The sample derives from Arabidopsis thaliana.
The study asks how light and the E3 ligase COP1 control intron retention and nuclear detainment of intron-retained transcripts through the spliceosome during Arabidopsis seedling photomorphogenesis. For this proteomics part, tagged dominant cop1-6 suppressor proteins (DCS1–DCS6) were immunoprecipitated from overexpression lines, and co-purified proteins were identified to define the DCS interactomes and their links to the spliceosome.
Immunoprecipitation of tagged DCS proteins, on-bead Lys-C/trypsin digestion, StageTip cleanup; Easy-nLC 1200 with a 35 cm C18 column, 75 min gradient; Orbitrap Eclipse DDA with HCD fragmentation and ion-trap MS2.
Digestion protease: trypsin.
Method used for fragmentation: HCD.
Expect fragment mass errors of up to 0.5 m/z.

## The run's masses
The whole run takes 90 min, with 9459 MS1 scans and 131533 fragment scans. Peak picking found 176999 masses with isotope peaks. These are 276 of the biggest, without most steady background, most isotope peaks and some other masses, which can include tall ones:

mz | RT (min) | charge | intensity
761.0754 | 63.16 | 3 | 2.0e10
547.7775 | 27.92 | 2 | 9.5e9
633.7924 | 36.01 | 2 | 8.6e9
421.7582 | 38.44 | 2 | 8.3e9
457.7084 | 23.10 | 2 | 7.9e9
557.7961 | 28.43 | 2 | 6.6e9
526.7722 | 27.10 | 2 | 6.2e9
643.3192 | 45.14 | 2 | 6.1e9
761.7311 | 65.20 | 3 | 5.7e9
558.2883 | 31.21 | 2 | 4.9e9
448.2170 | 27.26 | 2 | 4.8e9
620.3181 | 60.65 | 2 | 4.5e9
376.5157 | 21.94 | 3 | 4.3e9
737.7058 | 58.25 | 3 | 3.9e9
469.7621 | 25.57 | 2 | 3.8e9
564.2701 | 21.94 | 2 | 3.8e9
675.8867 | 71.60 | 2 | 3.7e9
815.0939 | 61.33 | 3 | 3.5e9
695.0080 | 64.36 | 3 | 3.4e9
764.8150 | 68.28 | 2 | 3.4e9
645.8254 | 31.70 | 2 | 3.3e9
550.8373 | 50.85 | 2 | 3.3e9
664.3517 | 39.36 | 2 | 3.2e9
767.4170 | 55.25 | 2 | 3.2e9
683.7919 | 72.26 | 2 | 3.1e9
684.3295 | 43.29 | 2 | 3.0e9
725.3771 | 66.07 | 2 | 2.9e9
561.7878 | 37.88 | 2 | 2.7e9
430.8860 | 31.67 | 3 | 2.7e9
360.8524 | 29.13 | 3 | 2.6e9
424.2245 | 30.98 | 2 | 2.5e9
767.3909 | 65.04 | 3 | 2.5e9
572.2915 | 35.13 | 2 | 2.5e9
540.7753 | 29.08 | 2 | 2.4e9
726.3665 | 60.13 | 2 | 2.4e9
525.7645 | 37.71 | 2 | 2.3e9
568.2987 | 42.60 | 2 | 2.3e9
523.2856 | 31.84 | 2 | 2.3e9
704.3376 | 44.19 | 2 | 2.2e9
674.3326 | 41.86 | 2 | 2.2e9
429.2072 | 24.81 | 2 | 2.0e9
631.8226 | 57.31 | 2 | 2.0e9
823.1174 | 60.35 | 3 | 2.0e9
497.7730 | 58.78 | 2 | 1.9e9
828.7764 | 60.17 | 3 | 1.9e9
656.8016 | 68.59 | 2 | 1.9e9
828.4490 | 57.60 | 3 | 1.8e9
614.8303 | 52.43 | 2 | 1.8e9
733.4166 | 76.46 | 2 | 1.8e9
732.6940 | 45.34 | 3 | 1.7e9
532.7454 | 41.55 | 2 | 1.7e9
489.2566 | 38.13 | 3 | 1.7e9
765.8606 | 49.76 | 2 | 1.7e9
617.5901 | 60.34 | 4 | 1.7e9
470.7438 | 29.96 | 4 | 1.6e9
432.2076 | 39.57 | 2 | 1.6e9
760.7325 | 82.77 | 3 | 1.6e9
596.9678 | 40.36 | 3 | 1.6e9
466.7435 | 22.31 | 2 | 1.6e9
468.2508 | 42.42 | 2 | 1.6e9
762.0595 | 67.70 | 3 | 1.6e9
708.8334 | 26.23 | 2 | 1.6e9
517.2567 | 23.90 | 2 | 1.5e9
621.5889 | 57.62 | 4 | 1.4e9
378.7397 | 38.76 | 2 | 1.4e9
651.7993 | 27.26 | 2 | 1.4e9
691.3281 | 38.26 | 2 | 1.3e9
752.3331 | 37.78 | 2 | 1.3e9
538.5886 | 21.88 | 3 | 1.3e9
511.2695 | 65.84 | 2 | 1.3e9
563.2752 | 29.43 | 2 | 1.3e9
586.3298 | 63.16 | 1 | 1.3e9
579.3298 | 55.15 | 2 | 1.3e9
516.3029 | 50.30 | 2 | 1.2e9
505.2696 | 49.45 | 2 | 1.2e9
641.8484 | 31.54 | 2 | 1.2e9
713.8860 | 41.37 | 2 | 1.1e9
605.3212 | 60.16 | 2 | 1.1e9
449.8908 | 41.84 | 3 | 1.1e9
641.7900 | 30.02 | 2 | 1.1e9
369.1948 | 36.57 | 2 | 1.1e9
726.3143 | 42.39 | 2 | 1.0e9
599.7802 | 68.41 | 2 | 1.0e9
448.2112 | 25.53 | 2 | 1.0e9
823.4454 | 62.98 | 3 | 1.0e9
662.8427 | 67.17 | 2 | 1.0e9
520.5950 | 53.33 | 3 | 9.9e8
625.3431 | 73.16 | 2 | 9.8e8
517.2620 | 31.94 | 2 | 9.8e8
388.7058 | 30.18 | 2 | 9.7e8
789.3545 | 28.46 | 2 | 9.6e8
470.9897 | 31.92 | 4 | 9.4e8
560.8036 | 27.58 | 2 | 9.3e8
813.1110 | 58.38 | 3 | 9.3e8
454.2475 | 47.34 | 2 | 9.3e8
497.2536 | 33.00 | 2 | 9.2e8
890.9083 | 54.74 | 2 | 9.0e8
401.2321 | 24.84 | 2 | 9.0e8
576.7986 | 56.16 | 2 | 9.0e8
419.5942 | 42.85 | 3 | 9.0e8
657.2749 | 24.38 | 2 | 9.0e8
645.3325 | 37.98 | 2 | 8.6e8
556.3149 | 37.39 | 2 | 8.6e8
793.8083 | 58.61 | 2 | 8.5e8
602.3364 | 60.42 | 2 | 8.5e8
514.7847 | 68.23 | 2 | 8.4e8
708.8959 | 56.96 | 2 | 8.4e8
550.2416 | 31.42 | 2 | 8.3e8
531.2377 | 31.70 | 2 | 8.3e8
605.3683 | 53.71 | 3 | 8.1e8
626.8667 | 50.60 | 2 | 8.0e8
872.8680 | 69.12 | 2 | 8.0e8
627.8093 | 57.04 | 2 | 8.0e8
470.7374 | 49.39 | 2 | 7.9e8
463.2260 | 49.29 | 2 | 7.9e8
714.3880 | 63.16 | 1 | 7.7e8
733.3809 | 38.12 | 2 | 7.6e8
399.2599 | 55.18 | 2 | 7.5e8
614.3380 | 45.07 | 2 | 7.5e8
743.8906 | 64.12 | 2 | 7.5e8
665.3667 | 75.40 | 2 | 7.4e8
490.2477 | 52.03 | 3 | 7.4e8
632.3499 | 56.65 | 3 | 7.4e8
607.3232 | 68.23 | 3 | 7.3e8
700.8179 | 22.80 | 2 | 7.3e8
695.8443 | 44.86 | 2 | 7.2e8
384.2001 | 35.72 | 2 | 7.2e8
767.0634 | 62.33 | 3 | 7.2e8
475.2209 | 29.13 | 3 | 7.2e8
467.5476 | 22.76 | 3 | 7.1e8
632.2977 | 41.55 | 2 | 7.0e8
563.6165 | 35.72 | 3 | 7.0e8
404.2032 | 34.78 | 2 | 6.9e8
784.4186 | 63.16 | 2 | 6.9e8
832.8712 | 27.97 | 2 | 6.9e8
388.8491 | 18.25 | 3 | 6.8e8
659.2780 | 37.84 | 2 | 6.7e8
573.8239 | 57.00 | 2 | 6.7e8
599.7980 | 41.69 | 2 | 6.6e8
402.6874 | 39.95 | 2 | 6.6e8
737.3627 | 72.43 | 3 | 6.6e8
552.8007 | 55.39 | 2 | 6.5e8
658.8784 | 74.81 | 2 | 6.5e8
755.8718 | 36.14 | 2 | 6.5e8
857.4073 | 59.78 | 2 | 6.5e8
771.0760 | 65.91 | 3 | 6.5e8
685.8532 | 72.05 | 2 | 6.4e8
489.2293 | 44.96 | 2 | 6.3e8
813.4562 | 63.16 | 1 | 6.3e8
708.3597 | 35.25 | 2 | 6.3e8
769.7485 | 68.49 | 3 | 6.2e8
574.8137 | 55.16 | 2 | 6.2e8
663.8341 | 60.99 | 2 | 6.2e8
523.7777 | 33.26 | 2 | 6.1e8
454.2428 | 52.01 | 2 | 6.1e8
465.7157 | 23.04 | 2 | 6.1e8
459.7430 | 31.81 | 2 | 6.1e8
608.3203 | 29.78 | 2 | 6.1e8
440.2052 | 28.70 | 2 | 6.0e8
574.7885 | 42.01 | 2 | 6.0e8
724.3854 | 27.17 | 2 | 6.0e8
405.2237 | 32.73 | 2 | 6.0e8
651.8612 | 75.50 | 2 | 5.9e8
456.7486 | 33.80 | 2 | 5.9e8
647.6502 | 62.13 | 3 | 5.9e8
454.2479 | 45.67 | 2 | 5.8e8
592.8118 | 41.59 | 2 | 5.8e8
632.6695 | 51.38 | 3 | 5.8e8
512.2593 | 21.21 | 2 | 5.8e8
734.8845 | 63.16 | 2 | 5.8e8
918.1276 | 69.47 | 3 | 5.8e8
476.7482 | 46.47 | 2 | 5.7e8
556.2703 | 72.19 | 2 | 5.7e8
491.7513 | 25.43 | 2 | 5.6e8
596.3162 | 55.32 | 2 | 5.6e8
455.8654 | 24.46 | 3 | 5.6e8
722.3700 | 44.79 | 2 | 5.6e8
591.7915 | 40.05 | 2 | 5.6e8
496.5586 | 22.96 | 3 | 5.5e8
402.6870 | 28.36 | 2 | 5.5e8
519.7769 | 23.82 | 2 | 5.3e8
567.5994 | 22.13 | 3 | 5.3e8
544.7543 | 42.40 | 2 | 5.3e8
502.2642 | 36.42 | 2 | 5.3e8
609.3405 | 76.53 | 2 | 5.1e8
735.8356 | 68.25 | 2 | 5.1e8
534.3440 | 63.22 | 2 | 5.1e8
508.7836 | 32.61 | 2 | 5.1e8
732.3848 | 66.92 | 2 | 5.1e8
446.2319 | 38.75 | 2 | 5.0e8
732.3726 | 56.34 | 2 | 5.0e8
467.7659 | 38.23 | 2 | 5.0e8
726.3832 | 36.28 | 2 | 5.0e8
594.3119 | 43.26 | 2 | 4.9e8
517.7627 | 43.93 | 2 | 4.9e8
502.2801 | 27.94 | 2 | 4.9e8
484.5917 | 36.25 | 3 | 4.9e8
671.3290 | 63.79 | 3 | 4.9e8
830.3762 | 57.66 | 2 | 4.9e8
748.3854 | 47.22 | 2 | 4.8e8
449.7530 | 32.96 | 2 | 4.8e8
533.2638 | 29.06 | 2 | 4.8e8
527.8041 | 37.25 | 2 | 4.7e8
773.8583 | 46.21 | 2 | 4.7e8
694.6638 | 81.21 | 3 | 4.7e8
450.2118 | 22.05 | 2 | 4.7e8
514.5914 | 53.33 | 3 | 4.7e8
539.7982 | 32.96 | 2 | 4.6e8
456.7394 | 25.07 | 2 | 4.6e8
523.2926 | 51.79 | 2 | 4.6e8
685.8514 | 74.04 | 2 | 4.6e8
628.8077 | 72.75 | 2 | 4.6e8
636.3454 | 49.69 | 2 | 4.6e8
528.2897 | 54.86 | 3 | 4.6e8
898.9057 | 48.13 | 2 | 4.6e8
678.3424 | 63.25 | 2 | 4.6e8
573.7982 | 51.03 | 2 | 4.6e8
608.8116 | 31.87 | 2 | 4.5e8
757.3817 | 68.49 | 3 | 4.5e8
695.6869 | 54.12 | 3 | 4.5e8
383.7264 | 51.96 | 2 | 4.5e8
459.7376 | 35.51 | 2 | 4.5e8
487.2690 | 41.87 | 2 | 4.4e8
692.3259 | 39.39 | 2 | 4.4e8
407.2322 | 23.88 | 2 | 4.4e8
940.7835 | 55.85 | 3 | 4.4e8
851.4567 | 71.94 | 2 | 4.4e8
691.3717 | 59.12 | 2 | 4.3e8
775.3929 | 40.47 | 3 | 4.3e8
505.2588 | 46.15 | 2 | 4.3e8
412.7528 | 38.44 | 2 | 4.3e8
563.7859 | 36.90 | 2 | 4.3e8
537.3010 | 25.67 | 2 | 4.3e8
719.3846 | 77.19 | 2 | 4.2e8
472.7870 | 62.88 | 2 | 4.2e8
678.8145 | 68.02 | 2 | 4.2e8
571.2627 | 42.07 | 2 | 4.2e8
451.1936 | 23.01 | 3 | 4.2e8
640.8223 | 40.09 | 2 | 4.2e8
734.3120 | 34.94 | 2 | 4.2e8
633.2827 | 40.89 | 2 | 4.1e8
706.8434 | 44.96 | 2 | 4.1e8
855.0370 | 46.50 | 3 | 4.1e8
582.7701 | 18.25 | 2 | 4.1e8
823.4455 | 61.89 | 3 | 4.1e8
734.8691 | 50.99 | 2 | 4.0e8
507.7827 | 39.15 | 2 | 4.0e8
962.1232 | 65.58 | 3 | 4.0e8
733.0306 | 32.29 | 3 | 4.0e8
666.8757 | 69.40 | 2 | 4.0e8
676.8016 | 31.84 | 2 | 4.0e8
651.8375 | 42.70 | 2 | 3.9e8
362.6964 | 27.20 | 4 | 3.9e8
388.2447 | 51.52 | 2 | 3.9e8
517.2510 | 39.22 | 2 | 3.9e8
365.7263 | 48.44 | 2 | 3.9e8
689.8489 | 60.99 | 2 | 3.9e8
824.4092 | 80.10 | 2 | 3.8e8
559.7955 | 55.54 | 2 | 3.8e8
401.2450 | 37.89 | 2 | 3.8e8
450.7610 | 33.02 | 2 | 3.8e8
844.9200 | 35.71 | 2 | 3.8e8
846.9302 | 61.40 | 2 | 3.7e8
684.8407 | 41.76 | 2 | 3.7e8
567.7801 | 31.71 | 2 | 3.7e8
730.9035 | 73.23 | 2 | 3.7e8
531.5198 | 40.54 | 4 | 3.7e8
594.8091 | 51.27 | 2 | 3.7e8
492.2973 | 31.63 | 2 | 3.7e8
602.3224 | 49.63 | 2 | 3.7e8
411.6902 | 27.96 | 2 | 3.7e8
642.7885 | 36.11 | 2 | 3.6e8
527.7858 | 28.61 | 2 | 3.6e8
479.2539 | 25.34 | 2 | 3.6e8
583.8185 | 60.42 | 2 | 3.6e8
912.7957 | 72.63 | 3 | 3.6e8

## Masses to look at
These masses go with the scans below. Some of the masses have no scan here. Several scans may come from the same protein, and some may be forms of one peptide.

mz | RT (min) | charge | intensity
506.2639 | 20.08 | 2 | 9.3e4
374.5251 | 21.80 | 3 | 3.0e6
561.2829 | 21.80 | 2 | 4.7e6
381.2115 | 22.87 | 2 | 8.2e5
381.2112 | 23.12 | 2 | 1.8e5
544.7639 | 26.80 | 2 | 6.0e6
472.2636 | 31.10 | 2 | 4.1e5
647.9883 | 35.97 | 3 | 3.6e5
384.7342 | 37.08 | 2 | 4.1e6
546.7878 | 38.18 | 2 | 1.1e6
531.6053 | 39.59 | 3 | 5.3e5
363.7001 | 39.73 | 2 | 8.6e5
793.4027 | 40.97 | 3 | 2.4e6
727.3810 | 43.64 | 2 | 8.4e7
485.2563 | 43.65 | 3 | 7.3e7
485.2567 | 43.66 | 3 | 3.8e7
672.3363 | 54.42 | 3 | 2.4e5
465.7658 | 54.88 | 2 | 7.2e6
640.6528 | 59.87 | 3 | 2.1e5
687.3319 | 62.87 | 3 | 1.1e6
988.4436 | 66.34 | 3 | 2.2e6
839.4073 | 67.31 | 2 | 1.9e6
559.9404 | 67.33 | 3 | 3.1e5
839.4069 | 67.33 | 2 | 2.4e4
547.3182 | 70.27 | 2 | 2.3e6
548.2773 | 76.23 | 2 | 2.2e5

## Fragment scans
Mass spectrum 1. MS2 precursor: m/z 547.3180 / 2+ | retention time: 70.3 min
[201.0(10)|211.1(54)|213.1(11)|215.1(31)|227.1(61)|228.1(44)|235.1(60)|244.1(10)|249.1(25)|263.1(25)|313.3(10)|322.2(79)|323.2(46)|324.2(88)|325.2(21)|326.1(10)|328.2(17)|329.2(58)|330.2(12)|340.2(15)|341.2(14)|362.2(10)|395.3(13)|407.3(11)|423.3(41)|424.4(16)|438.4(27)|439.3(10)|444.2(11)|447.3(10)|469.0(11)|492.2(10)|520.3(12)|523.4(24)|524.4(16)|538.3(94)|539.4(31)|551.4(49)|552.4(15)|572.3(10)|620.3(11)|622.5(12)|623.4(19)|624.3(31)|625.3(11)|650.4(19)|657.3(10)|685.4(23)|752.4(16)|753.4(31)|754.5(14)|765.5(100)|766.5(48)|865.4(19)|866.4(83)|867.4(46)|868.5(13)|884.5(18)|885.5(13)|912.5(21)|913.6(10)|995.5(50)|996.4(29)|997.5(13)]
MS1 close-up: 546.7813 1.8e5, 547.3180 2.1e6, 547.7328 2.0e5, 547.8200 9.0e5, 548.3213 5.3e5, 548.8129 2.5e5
Interpreted peaks: b3 at 325.2 | y2 at 329.2 | b4 at 438.4 | b4 13C at 439.3 | y3 at 444.2 | a5 at 523.4 | precursor-H2O^2 at 538.3 | b5 at 551.4 | b5 13C at 552.4 | a6 at 622.5 | b6 at 650.4 | b7 at 765.5 | b7 13C at 766.5 | y7 at 866.4 | y7 13C at 867.4 | b8 at 912.5 | b8 13C at 913.6
Hits:
  KVPLIVDFY (99%)

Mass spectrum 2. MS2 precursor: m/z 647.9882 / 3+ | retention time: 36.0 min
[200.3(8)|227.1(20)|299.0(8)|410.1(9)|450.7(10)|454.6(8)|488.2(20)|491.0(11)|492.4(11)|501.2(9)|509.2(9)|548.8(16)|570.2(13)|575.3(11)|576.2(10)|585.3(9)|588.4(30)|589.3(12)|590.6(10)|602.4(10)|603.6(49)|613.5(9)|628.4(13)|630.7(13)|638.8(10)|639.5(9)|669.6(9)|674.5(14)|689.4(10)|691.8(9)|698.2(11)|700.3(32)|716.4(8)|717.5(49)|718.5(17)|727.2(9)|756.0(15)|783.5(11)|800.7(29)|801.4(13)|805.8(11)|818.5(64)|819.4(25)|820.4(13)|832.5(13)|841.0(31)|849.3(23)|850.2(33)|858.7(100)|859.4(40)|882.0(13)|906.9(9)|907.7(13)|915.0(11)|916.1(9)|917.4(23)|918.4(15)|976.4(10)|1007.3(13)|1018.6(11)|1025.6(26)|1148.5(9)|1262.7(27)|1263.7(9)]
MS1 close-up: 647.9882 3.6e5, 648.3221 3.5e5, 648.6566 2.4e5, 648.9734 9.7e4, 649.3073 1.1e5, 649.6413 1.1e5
Interpreted peaks: b2 at 227.1 | y4 at 488.2 | y5-H2O at 585.3 | y5 at 603.6 | b11^2 at 613.5 | y12^2 at 700.3 | y6 at 717.5 | y6 13C at 718.5 | b14-H2O^2 at 783.5 | y7-NH3 at 801.4 | y7 at 818.5 | y7 13C at 819.4 | b15^2 or y15-H2O^2 at 849.3 | y15^2 at 858.7 | y16^2 at 915.0 | y8 at 917.4 | y8 13C at 918.4 | y9 at 1018.6 | b9 at 1025.6 | y11 at 1262.7 | y11 13C at 1263.7
Hits:
  LISTQHDETVTNDEIAR (99%)

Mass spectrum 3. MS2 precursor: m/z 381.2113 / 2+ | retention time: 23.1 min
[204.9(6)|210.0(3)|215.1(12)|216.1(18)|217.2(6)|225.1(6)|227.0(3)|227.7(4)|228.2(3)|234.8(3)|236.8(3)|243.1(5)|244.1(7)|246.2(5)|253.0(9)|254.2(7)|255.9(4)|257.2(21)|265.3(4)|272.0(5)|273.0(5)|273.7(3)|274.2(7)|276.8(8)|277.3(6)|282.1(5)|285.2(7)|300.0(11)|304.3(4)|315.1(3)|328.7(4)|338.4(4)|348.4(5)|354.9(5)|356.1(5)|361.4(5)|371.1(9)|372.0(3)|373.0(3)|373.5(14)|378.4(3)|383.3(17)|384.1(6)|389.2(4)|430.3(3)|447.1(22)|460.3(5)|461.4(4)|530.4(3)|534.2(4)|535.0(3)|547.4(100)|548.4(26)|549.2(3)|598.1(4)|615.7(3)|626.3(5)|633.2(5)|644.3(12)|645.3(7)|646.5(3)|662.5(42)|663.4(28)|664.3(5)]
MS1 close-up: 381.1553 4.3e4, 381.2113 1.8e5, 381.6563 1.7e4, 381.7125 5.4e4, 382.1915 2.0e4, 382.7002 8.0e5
Interpreted peaks: b2 at 215.1 | y2-NH3 at 257.2 | b4-H2O at 371.1 | y3 at 373.5 | b4 at 389.2 | y5 at 547.4 | y5 13C at 548.4 | y6-H2O at 644.3 | y6 at 662.5
Hits:
  VDSSVVR (98%)

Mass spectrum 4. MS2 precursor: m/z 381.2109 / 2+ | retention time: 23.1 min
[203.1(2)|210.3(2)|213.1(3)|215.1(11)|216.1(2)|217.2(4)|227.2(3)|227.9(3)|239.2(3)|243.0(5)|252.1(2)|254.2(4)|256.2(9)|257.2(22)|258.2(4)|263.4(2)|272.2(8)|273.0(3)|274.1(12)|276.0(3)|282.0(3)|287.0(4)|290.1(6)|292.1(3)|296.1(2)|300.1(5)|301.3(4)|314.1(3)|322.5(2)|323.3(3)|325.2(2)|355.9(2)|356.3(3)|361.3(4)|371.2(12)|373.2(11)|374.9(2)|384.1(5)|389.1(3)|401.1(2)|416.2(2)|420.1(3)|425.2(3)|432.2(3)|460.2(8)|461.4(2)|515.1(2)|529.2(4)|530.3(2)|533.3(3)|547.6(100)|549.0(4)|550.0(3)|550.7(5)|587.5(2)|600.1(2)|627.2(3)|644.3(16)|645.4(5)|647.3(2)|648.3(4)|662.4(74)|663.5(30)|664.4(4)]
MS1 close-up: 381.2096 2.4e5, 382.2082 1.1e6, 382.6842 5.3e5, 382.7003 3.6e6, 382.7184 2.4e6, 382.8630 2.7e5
Same precursor as scan 3 and at about the same time. Shared peaks include scan 3's b2, b4, y3, y5 and y6.
Interpreted peaks: b2 at 215.1 | y2-H2O at 256.2 | y2-NH3 at 257.2 | a3 or y2 at 274.1 | b4-H2O at 371.2 | y3 at 373.2 | b4 at 389.1 | y4 at 460.2 | y4 13C at 461.4 | y5 at 547.6 | y6-H2O at 644.3 | y6 at 662.4 | y6 13C at 663.5
Hits:
  VDSSVVR (99%)

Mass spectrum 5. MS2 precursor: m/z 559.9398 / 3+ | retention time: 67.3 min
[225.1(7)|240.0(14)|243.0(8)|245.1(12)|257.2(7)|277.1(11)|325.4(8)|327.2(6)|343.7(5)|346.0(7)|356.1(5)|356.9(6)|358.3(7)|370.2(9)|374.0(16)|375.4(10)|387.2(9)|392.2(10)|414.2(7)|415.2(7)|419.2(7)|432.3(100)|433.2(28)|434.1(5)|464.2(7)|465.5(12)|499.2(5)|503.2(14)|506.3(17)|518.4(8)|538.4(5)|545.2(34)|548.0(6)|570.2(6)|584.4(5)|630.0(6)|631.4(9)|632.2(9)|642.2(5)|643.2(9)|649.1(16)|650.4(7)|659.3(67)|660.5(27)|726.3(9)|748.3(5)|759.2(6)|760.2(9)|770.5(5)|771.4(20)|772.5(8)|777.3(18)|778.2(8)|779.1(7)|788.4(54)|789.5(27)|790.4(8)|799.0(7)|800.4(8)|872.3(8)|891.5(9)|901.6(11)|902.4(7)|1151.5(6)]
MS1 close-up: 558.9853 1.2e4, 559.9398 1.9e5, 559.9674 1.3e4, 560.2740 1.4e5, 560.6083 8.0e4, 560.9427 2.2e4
Interpreted peaks: b2 at 245.1 | y3-NH3 at 358.3 | b3 at 392.2 | y4-NH3 at 415.2 | y4 at 432.3 | y4 13C at 433.2 | b4-H2O at 503.2 | y9-H2O^2 at 506.3 | y5 at 545.2 | b5 at 649.1 | y6 at 659.3 | y6 13C at 660.5 | b6-NH3 at 760.2 | y7-H2O at 770.5 | y7-NH3 at 771.4 | y7-NH3 13C at 772.5 | b6 at 777.3 | b6 13C at 778.2 | y7 at 788.4 | y7 13C at 789.5 | y8 at 901.6 | y8 13C at 902.4
Hits:
  EDFEQQLENIGSIR (99%)

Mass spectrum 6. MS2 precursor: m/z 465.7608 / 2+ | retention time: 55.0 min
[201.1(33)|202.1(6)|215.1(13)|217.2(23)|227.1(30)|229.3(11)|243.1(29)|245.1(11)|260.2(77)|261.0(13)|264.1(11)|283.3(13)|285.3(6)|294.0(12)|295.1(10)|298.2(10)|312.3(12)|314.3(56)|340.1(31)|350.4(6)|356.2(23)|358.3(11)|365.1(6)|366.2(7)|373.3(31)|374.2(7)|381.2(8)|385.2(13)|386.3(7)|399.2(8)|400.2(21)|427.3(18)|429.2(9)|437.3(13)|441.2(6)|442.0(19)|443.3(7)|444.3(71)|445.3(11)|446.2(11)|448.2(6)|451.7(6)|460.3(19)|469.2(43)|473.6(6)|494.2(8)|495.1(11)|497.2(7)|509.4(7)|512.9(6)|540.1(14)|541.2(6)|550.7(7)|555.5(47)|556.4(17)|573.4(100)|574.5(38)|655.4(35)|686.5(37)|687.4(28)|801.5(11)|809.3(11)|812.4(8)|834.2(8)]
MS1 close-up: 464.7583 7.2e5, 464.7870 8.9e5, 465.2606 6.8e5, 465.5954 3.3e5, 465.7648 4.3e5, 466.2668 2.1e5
Interpreted peaks: a2 at 217.2 | b2-H2O at 227.1 | b2 at 245.1 | y2 at 260.2 | b3-H2O at 340.1 | y3-NH3 at 356.2 | b3 at 358.3 | y3 at 373.3 | y3 13C at 374.2 | y4-NH3 at 427.3 | y4 at 444.3 | y4 13C at 445.3 | b4-H2O at 469.2 | y5 at 573.4 | y5 13C at 574.5 | y6 at 686.5 | y7 at 801.5
Hits:
  EDLEALIK (99%)

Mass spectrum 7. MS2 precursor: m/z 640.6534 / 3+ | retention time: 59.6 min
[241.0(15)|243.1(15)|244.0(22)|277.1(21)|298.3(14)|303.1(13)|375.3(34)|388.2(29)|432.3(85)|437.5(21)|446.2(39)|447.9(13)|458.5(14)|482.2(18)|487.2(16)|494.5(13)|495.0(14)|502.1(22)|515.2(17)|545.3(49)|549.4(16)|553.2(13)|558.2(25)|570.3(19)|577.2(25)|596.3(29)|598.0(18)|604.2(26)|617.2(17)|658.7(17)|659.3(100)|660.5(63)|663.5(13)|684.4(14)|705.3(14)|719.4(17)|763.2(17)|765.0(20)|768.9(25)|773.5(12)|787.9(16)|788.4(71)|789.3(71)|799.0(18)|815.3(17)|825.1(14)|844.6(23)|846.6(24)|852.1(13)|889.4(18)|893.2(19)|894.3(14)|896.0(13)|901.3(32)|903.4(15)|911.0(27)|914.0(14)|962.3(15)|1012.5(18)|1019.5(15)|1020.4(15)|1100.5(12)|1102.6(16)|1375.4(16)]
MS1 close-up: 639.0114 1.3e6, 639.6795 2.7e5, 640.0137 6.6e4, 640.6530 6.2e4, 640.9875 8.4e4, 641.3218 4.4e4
Against scan 5, the neutral mass is about 242.14 Da heavier. The peaks in common include that scan's y4, y5, y6, y7 and y8. Moved by the same mass: scan 5's b2 to 487.2 (b4 here), b6 to 1019.5 (b8 here).
Interpreted peaks: b2 at 243.1 | b4^2 at 244.0 | y3 at 375.3 | y4 at 432.3 | b7^2 at 446.2 | b4 at 487.2 | y9^2 at 515.2 | y5 at 545.3 | b5-NH3 at 617.2 | y6 at 659.3 | b6 at 763.2 | b13^2 at 773.5 | y7 at 788.4 | y8 at 901.3 | y15^2 at 903.4 | b8 at 1019.5 | b11 at 1375.4
Hits:
  NKEDFEQQLENIGSIR (99%)

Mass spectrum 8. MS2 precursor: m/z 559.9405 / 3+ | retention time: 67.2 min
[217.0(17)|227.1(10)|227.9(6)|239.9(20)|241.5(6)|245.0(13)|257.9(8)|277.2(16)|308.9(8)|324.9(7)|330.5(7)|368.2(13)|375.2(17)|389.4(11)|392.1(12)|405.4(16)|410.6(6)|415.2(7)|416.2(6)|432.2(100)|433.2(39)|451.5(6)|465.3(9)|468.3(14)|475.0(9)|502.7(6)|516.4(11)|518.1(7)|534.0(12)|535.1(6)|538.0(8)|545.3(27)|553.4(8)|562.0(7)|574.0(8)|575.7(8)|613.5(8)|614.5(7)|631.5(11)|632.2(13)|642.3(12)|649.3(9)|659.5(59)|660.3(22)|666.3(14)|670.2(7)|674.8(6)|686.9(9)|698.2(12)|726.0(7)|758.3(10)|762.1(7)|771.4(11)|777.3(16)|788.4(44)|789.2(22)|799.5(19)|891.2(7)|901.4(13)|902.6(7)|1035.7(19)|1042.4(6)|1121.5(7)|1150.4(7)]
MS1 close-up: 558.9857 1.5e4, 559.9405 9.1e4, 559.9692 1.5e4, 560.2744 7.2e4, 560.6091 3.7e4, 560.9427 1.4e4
Same precursor as scan 5 and at about the same time. Shared peaks include scan 5's b3, b5, b6, y4, y5, y6, y7 and y8.
Interpreted peaks: a2 at 217.0 | b2-H2O at 227.1 | b2 at 245.0 | y3 at 375.2 | b3 at 392.1 | y4-NH3 at 415.2 | y4 at 432.2 | y4 13C at 433.2 | y5 at 545.3 | b5-NH3 at 632.2 | y6-NH3 at 642.3 | b5 at 649.3 | y6 at 659.5 | y6 13C at 660.3 | b12-H2O^2 at 686.9 | b6 at 777.3 | y7 at 788.4 | y7 13C at 789.2 | y8 at 901.4
Hits:
  EDFEQQLENIGSIR (99%)

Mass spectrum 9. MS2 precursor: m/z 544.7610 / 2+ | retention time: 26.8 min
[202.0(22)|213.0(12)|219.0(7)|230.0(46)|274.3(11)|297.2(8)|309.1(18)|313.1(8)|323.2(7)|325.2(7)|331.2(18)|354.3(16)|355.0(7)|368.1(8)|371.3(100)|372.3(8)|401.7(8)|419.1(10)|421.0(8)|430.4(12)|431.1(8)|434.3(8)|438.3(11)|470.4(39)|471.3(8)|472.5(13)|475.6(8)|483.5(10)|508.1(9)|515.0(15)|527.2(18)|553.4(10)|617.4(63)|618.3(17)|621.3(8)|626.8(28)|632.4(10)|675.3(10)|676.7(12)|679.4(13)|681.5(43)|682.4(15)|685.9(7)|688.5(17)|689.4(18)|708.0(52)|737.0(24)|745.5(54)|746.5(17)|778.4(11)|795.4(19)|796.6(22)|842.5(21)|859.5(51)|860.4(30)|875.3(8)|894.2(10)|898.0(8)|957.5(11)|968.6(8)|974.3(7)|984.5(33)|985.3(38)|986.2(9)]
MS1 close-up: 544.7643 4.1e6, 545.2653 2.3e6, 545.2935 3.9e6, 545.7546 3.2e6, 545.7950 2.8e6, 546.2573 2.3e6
Interpreted peaks: b2 at 230.0 | y2 at 274.3 | y3-NH3 at 354.3 | y3 at 371.3 | y3 13C at 372.3 | y8^2 at 430.4 | y4 at 470.4 | y4 13C at 471.3 | y5 at 617.4 | y5 13C at 618.3 | y6 at 688.5 | y7 at 745.5 | y7 13C at 746.5 | y8-NH3 at 842.5 | y8 at 859.5 | y8 13C at 860.4 | y9-NH3 at 957.5
Hits:
  NDNGAM[Oxidation]VPVR (99%)

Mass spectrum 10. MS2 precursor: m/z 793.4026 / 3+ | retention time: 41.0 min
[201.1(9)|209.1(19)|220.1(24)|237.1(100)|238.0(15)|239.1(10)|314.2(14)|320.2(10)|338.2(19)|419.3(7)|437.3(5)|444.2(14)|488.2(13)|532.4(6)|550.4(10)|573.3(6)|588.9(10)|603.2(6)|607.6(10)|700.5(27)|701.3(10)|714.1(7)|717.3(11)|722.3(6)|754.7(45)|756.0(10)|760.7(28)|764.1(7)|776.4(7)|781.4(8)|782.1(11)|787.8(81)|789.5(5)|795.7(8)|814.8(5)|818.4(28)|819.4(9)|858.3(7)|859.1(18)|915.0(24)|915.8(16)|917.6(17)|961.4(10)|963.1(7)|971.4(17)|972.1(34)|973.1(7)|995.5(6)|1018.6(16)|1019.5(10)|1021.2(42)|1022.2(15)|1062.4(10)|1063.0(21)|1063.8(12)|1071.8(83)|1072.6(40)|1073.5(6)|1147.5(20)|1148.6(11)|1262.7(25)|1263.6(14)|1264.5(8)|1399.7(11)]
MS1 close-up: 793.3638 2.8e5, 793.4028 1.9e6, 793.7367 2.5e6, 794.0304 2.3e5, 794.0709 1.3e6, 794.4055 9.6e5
Compared with scan 2, the neutral mass is about 436.24 Da heavier. Recurring here: scan 2's y6, y7, y8, y9, y11, y12^2, y15^2 and y16^2.
Interpreted peaks: a2 at 209.1 | b2 at 237.1 | b3-H2O at 320.2 | b3 at 338.2 | b4-H2O at 419.3 | b4 at 437.3 | y4 at 488.2 | b5-H2O at 532.4 | b11-H2O^2 at 607.6 | y12^2 at 700.5 | y6 at 717.3 | b13-H2O^2 at 722.3 | y20^3 at 760.7 | precursor-H2O^3 at 787.8 | y14^2 at 814.8 | y7 at 818.4 | y7 13C at 819.4 | y15^2 at 858.3 | y16^2 at 915.0 | y8 at 917.6 | y17^2 at 971.4 | y9 at 1018.6 | y9 13C at 1019.5 | y18^2 at 1021.2 | y19^2 at 1071.8 | y10 at 1147.5 | y10 13C at 1148.6 | y11 at 1262.7 | y11 13C at 1263.6 | y12 at 1399.7
Hits:
  VHTVLISTQHDETVTNDEIAR (99%)

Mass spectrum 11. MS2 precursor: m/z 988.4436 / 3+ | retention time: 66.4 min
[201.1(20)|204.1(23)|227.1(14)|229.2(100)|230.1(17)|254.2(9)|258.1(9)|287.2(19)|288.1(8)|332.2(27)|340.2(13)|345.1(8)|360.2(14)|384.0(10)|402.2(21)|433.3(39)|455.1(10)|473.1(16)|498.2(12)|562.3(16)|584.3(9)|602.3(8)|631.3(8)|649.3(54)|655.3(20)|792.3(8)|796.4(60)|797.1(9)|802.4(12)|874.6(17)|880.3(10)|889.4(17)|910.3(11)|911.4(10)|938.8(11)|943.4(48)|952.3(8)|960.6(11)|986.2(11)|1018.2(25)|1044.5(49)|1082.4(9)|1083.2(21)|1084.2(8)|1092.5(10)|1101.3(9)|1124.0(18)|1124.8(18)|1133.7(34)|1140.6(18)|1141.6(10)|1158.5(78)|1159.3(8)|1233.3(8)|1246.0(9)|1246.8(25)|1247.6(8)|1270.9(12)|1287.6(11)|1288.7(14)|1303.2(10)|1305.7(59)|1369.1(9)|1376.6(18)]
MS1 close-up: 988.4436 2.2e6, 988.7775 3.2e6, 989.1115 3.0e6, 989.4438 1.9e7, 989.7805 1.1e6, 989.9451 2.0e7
Interpreted peaks: y2 at 229.2 | b2 at 254.2 | y3 at 360.2 | y4 at 473.1 | b4 at 498.2 | y5-H2O at 584.3 | y5 at 602.3 | b8 at 796.4 | b16^2 at 874.6 | b17^2 at 910.3 | b18-NH3^2 at 952.3 | b18^2 at 960.6 | b19^2 or y18-H2O^2 at 1018.2 | y9 at 1044.5 | b20^2 at 1082.4 | b21-H2O^2 at 1124.0 | b23^2 at 1246.0
Hits:
  RPEDIGAGDQGHM[Oxidation]FGYATDETPELMPL (99%)

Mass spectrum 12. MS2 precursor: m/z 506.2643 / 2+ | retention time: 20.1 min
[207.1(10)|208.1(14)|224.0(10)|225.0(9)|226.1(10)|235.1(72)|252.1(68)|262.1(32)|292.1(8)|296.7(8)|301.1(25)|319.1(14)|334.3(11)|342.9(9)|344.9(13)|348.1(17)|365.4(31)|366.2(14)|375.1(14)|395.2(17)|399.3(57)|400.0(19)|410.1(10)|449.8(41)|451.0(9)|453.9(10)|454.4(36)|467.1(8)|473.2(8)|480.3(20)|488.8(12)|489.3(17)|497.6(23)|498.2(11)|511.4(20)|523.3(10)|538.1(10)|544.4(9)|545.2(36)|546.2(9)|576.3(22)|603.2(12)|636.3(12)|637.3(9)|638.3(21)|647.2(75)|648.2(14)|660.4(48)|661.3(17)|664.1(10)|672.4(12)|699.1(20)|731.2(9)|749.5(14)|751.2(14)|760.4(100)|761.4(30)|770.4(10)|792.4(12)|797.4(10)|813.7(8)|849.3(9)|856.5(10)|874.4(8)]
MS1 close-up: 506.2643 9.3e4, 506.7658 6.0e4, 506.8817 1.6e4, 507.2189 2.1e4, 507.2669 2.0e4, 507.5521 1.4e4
Interpreted peaks: b2-NH3 at 235.1 | b2 at 252.1 | y2 at 262.1 | b3-NH3 at 348.1 | b3 at 365.4 | y3 at 375.1 | y4 at 489.3 | b5 at 523.3 | y5 at 576.3 | y6 at 647.2 | y6 13C at 648.2 | y7 at 760.4 | y7 13C at 761.4
Hits:
  NHIASNIDK (99%)

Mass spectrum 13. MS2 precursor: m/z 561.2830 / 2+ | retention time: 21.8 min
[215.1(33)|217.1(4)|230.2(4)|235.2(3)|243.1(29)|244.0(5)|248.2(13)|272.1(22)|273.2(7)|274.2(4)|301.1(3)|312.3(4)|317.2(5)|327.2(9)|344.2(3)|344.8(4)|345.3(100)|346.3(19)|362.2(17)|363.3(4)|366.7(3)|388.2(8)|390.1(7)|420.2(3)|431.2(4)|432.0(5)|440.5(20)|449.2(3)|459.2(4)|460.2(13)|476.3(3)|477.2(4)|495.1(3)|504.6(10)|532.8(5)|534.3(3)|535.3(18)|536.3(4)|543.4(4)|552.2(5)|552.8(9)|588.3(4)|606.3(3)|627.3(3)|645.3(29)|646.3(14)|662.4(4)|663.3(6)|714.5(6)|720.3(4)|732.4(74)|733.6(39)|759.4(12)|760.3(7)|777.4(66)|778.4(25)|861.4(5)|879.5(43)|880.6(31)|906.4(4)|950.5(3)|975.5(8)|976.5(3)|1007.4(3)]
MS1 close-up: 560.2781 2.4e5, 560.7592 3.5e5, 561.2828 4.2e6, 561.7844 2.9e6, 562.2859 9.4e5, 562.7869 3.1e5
Interpreted peaks: a4 at 215.1 | y2-H2O at 230.2 | b4 at 243.1 | y2 at 248.2 | y3-H2O at 327.2 | y3 at 345.3 | a5 at 362.2 | y7^2 at 366.7 | b5 at 390.1 | y8^2 at 440.5 | a6 at 449.2 | b6-H2O at 459.2 | y4 at 460.2 | b6 at 477.2 | y11^2 at 532.8 | b7 at 534.3 | y5 at 588.3 | y6-H2O at 627.3 | y6 at 645.3 | y6 13C at 646.3 | b8 at 662.4 | y7-H2O at 714.5 | y7 at 732.4 | y7 13C at 733.6 | b9-H2O at 759.4 | b9 at 777.4 | b9 13C at 778.4 | y8-H2O at 861.4 | y8 at 879.5 | y8 13C at 880.6 | y9 at 950.5 | b11 at 975.5 | b11 13C at 976.5 | y10 at 1007.4
Hits:
  GGGAFSGKDPTK (99%)

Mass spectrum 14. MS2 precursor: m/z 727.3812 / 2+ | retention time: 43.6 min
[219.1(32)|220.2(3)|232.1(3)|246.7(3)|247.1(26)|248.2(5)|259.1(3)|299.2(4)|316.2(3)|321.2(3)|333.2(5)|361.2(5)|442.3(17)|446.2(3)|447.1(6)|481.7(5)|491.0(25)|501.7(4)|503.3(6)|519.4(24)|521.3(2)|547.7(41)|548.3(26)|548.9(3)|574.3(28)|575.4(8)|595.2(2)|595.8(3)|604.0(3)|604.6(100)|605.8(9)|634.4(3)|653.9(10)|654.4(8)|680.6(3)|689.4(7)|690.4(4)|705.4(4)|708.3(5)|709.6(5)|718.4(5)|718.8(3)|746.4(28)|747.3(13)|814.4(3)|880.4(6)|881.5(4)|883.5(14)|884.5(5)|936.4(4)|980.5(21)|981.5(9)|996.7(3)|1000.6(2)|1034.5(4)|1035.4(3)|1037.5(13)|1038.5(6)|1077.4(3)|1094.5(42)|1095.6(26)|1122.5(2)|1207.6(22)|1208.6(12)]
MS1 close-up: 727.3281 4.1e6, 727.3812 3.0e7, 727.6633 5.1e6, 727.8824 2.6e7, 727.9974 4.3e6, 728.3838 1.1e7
Interpreted peaks: a2 at 219.1 | y2 at 232.1 | b2 at 247.1 | y3-NH3 at 316.2 | y3 at 333.2 | y9^2 at 442.3 | y10^2 at 491.0 | y5 at 503.3 | y11^2 at 519.4 | y12^2 at 547.7 | y6 at 574.3 | y6 13C at 575.4 | y13^2 at 604.6 | y14^2 at 653.9 | y7 at 689.4 | b7 at 708.3 | precursor-H2O^2 at 718.4 | y8 at 746.4 | y8 13C at 747.3 | b9 at 880.4 | y9 at 883.5 | y9 13C at 884.5 | y10 at 980.5 | y10 13C at 981.5 | y11 at 1037.5 | y11 13C at 1038.5 | y12-NH3 at 1077.4 | y12 at 1094.5 | y12 13C at 1095.6 | y13 at 1207.6 | y13 13C at 1208.6
Hits:
  FVIGGPHGDAGLTGR (99%)

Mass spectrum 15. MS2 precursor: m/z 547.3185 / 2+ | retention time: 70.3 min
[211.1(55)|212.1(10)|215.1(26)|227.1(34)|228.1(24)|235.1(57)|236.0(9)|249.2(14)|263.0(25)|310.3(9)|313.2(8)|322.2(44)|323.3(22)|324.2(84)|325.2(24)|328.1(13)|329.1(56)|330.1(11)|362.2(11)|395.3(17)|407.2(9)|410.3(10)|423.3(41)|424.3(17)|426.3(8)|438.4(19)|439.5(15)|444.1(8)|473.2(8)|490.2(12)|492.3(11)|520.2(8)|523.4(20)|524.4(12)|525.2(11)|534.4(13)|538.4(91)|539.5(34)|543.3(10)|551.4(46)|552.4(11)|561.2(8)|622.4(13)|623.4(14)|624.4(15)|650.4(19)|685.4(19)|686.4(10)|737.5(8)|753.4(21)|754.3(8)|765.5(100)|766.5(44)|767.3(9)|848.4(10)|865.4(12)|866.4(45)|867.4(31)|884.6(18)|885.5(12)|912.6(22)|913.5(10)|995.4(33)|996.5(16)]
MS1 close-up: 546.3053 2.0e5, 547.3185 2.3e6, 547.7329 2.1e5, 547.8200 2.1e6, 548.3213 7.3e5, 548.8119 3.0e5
The same precursor as scan 1 and at about the same time. The peaks in common include scan 1's b4, b5, b6, b7, b8, y2, y3 and y7.
Interpreted peaks: b2-NH3 at 211.1 | b3 at 325.2 | y2 at 329.1 | a4 at 410.3 | b4 at 438.4 | y3 at 444.1 | a5 at 523.4 | b5-NH3 at 534.4 | precursor-H2O^2 at 538.4 | y4 at 543.3 | b5 at 551.4 | b5 13C at 552.4 | a6 at 622.4 | b6 at 650.4 | a7 at 737.5 | b7 at 765.5 | b7 13C at 766.5 | y7-H2O at 848.4 | y7 at 866.4 | y7 13C at 867.4 | a8 at 884.6 | b8 at 912.6 | b8 13C at 913.5
Hits:
  KVPLIVDFY (99%)

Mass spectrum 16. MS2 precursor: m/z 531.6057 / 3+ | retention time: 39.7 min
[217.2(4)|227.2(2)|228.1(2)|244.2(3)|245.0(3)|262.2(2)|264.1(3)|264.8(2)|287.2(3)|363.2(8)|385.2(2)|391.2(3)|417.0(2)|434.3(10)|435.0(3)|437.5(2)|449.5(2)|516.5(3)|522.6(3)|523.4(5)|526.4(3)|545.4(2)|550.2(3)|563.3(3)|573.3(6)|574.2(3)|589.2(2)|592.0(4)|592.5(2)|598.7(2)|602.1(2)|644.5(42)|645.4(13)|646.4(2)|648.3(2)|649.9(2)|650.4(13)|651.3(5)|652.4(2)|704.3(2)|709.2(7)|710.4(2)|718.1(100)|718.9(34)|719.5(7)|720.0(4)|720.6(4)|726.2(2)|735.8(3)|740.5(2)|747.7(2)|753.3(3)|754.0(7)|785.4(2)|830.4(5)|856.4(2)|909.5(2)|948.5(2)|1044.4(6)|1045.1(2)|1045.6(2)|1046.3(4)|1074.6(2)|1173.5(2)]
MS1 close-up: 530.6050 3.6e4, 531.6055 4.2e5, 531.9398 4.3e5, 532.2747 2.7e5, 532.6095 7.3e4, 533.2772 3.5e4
Interpreted peaks: y2-H2O at 244.2 | y2 at 262.2 | y3 at 363.2 | y4 at 434.3 | y5-H2O at 545.4 | y5 at 563.3 | y12^2 at 644.5 | y6 at 650.4 | y6 13C at 651.3 | y13^2 at 718.1 | b8 at 830.4 | y10 at 1044.4
Hits:
  SAFSRPPSLSEATSR (99%)

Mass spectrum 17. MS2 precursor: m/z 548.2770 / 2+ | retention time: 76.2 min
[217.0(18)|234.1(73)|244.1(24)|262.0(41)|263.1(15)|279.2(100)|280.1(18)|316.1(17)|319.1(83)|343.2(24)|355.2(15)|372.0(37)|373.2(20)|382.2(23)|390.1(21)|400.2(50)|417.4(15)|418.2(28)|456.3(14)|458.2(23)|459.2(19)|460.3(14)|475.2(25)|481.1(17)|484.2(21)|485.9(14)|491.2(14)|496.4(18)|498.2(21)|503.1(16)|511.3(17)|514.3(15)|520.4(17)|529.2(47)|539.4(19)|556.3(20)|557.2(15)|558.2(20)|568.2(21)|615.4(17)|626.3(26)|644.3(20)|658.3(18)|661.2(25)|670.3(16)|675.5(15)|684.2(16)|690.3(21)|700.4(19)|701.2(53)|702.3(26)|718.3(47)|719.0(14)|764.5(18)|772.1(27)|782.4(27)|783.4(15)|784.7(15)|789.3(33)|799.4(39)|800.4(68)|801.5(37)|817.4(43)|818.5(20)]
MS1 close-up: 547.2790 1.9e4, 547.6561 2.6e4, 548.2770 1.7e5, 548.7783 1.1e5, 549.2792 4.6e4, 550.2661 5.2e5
Interpreted peaks: a2 at 234.1 | b2-H2O at 244.1 | b2 at 262.0 | y2 at 279.2 | b3 at 319.1 | b4-H2O at 400.2 | b4 at 418.2 | b5-NH3 at 458.2 | b5 at 475.2 | precursor-H2O^2 at 539.4 | b7 at 661.2 | b8-NH3 at 701.2 | b8-NH3 13C at 702.3 | b8 at 718.3 | b9-NH3 at 800.4 | b9-NH3 13C at 801.5 | b9 at 817.4 | b9 13C at 818.5
Hits:
  NFGVGADGVIF (99%)

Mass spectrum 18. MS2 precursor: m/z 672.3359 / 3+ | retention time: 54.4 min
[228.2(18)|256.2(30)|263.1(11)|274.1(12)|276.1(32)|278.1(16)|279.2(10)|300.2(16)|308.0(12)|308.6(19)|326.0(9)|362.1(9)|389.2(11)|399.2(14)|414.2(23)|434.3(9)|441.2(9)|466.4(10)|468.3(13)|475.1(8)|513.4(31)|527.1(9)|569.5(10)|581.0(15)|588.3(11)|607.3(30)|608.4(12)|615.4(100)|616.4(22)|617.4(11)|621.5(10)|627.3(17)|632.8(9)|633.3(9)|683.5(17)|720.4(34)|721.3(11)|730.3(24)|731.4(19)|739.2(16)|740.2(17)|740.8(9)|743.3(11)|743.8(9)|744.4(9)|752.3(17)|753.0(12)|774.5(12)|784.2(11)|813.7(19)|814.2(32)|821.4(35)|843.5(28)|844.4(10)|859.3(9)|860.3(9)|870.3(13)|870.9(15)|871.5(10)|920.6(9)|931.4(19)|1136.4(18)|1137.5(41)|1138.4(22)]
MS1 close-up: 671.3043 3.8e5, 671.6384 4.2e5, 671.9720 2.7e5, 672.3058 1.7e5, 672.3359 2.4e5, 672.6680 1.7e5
Interpreted peaks: y2 at 276.1 | y3 at 389.2 | b4-H2O at 399.2 | b5-H2O at 527.1 | y5 at 615.4 | y5 13C at 616.4 | y11^2 at 621.5 | y6 at 730.3 | b7 at 774.5 | b15^2 at 814.2 | y7 at 843.5 | y7 13C at 844.4
Hits:
  SVTEQQTPSDVLDPELTR (90%)

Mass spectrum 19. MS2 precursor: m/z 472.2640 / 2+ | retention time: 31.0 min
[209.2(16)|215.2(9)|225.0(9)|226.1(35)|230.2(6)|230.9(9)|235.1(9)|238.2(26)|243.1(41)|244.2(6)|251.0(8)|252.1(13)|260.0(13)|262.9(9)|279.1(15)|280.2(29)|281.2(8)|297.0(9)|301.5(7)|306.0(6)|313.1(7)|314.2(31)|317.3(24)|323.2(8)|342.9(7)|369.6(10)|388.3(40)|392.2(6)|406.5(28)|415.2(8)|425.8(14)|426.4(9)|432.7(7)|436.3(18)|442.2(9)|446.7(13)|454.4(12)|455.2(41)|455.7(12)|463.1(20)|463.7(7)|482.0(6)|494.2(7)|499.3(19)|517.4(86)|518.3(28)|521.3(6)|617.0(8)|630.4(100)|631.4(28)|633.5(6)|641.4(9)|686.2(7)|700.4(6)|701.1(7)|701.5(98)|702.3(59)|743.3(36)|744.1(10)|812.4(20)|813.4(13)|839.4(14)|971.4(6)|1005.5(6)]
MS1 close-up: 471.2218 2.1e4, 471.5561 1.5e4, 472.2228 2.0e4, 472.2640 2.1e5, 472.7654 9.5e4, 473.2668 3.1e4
Interpreted peaks: a2 at 215.2 | b2-NH3 at 226.1 | b2 at 243.1 | b3 at 314.2 | y3 at 317.3 | y4 at 388.3 | y8^2 at 415.2 | y5-H2O at 499.3 | y5 at 517.4 | y5 13C at 518.3 | y6 at 630.4 | y6 13C at 631.4 | y7 at 701.5 | y8-NH3 at 812.4 | y8-NH3 13C at 813.4
Hits:
  NQAIEAGLK (99%)

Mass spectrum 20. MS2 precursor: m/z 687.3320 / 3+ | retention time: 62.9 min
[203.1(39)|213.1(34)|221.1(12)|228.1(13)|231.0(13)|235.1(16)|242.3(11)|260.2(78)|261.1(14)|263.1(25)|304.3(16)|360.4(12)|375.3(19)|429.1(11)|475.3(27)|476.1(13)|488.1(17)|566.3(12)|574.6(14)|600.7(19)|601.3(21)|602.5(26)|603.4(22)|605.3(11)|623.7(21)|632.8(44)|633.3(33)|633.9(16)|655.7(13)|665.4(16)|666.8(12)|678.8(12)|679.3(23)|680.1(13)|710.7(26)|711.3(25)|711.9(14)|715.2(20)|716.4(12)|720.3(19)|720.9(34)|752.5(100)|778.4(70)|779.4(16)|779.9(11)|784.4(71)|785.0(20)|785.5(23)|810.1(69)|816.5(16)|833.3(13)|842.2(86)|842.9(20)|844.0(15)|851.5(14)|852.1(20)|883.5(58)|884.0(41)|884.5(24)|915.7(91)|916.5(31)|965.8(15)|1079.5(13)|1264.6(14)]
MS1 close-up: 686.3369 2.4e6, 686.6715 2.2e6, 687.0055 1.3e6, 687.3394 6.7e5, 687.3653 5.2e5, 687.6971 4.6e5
Interpreted peaks: a2 at 203.1 | b2-H2O at 213.1 | b2 at 231.0 | y2-H2O at 242.3 | y2 at 260.2 | y3 at 375.3 | b4-H2O at 475.3 | y4 at 488.1 | y5 at 602.5 | y11^2 at 632.8 | y12^2 at 710.7 | y6 at 715.2 | y6 13C at 716.4 | b12-H2O^2 at 720.9 | y13^2 at 784.4 | y7 at 816.5 | y14^2 at 842.2 | y15^2 at 915.7 | b9-H2O at 1079.5 | y11 at 1264.6
Hits:
  ETFDFRPGM[Oxidation]M[Oxidation]TINLDLK (98%)

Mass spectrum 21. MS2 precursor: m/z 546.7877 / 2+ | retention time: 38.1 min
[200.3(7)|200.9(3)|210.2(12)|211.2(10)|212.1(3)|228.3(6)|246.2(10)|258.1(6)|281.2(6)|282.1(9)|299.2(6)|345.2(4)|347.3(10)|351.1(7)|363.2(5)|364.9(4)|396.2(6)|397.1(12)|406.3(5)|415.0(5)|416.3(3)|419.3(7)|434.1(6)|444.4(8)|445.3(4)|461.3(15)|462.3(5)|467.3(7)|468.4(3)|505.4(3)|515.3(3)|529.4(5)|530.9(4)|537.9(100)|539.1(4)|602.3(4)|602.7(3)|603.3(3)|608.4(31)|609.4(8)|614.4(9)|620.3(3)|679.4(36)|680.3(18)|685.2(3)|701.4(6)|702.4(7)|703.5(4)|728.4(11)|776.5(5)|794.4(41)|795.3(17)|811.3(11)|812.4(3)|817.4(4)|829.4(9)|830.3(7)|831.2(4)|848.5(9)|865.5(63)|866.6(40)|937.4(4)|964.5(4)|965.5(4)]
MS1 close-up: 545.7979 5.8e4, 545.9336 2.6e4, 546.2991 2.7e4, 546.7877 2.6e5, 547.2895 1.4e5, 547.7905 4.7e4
Interpreted peaks: b2-H2O at 210.2 | y2 at 246.2 | b3-H2O at 281.2 | b3-NH3 at 282.1 | b3 at 299.2 | y3 at 347.3 | b4-H2O at 396.2 | b4-NH3 at 397.1 | y4-NH3 at 444.4 | y4 at 461.3 | y4 13C at 462.3 | b5-H2O at 467.3 | precursor-H2O^2 at 537.9 | y5 at 608.4 | y5 13C at 609.4 | b6-H2O at 614.4 | y6 at 679.4 | y6 13C at 680.3 | b7-H2O at 728.4 | y7-H2O at 776.5 | y7 at 794.4 | y7 13C at 795.3 | b8-H2O at 829.4 | y8-NH3 at 848.5 | y8 at 865.5 | y8 13C at 866.6 | y9 at 964.5
Hits:
  QVADAFNTVK (99%)

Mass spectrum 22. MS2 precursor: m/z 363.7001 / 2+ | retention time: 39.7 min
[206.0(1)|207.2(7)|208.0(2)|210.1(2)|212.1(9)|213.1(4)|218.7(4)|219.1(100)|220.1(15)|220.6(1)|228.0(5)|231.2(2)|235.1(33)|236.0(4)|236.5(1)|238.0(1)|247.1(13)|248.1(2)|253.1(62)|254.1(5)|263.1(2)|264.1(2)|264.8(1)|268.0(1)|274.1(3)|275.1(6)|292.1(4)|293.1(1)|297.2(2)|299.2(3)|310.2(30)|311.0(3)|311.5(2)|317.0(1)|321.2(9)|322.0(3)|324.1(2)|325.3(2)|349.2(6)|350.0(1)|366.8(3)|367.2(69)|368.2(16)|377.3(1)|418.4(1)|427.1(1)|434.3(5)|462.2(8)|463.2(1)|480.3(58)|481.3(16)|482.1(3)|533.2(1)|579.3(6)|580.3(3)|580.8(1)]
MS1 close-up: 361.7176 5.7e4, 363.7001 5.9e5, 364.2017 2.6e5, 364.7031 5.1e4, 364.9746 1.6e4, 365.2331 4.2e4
Compared with scan 14, this peptide measures about 727.36 Da lighter. Recurring here: scan 14's b2. Shifted by that mass: scan 14's y10 to 253.1 (y2 here), y11 to 310.2 (y3 here), y12 to 367.2 (y4 here), y13 to 480.3 (y5 here).
Interpreted peaks: a2 at 219.1 | y2-H2O at 235.1 | b2 at 247.1 | y2 at 253.1 | y3 at 310.2 | y4 at 367.2 | y4 13C at 368.2 | y5 at 480.3 | y5 13C at 481.3 | y6 at 579.3 | y6 13C at 580.3
Hits:
  FVIGGPH (99%)

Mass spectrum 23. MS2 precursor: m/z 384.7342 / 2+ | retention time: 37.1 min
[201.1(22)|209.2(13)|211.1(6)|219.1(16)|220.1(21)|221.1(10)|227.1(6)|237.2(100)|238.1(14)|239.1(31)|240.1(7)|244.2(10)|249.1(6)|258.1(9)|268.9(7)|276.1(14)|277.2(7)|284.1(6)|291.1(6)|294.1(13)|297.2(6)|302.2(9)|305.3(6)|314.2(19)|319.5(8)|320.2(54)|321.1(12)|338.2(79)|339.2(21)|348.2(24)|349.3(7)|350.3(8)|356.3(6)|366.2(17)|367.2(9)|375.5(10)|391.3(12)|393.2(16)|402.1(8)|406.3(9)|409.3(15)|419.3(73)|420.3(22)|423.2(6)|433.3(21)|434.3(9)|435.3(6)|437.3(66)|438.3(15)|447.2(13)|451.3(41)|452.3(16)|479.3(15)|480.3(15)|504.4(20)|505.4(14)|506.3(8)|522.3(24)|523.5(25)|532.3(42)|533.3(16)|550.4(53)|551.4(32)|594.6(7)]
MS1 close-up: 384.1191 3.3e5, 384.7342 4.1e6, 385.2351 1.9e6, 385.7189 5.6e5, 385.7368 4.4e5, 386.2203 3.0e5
Compared with scan 10, the neutral mass is about 1609.73 Da lighter. Recurring here: that scan's b2, b3 and b4.
Interpreted peaks: y2-H2O at 201.1 | a2 at 209.2 | y2 or b2-H2O at 219.1 | b2 at 237.2 | y3-H2O at 314.2 | b3-H2O at 320.2 | b3 at 338.2 | b4-H2O at 419.3 | b4-H2O 13C at 420.3 | b4 at 437.3 | b4 13C at 438.3 | y5 at 532.3 | y5 13C at 533.3 | b5 at 550.4
Hits:
  VHTVLIS (80%)
  something unlisted (20%)

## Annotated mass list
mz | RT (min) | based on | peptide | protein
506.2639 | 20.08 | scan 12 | NHIASNIDK | SMC1
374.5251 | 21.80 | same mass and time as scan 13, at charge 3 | GGGAFSGKDPTK | SAM2 (or a close relative)
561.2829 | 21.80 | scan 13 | GGGAFSGKDPTK | SAM2 (or a close relative)
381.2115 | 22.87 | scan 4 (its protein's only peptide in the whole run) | VDSSVVR | DIM1A (rests on one peptide)
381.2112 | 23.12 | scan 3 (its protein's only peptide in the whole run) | VDSSVVR | DIM1A (rests on one peptide)
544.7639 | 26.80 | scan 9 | NDNGAM[Oxidation]VPVR | SAM2
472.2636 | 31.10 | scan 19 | NQAIEAGLK | hypothetical protein (A0A654FG71)
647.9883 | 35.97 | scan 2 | LISTQHDETVTNDEIAR | SAM2 (or a close relative)
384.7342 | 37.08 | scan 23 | VHTVLIS (uncertain) | SAM2 (or a close relative), if the peptide is right
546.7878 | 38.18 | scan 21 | QVADAFNTVK | SMC1
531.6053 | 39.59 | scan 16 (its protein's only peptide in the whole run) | SAFSRPPSLSEATSR | PRA1B6 (rests on one peptide)
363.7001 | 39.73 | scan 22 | FVIGGPH | SAM2 (or a close relative)
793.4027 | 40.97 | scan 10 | VHTVLISTQHDETVTNDEIAR | SAM2 (or a close relative)
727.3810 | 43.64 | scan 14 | FVIGGPHGDAGLTGR | SAM2 (or a close relative)
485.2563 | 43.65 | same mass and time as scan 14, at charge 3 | FVIGGPHGDAGLTGR | SAM2 (or a close relative)
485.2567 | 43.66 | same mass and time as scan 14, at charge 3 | FVIGGPHGDAGLTGR | SAM2 (or a close relative)
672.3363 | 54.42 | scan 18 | SVTEQQTPSDVLDPELTR | At3g02880
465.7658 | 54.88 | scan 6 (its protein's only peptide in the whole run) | EDLEALIK | RRM domain-containing protein (A0A654G2T6) (rests on one peptide)
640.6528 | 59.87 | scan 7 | NKEDFEQQLENIGSIR | SMC1
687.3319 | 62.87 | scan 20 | ETFDFRPGM[Oxidation]M[Oxidation]TINLDLK | SAM2
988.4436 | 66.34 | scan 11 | RPEDIGAGDQGHM[Oxidation]FGYATDETPELMPL | SAM2
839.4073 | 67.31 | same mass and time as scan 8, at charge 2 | EDFEQQLENIGSIR | SMC1
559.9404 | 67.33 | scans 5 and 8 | EDFEQQLENIGSIR | SMC1
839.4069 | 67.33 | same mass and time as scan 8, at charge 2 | EDFEQQLENIGSIR | SMC1
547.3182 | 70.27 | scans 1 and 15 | KVPLIVDFY | CITRX
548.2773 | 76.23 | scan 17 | NFGVGADGVIF | DAPF

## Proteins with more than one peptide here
- Scans 2, 9, 10, 11, 13, 14, 20 and 22: 8 peptides of S-adenosylmethionine synthase 2 (SAM2, P17562). These scans cover residues 114-140, 178-208, 238-252, 266-277 and 339-355 of its 393 residues. 5 of the peptides could also come from a close relative. Scan 23 may belong here too.
- Scans 5, 7, 8, 12 and 21: 4 peptides of Structural maintenance of chromosomes protein 1 (SMC1, Q6Q1P4). These scans cover residues 682-697, 1031-1040 and 1052-1060 of its 1218 residues.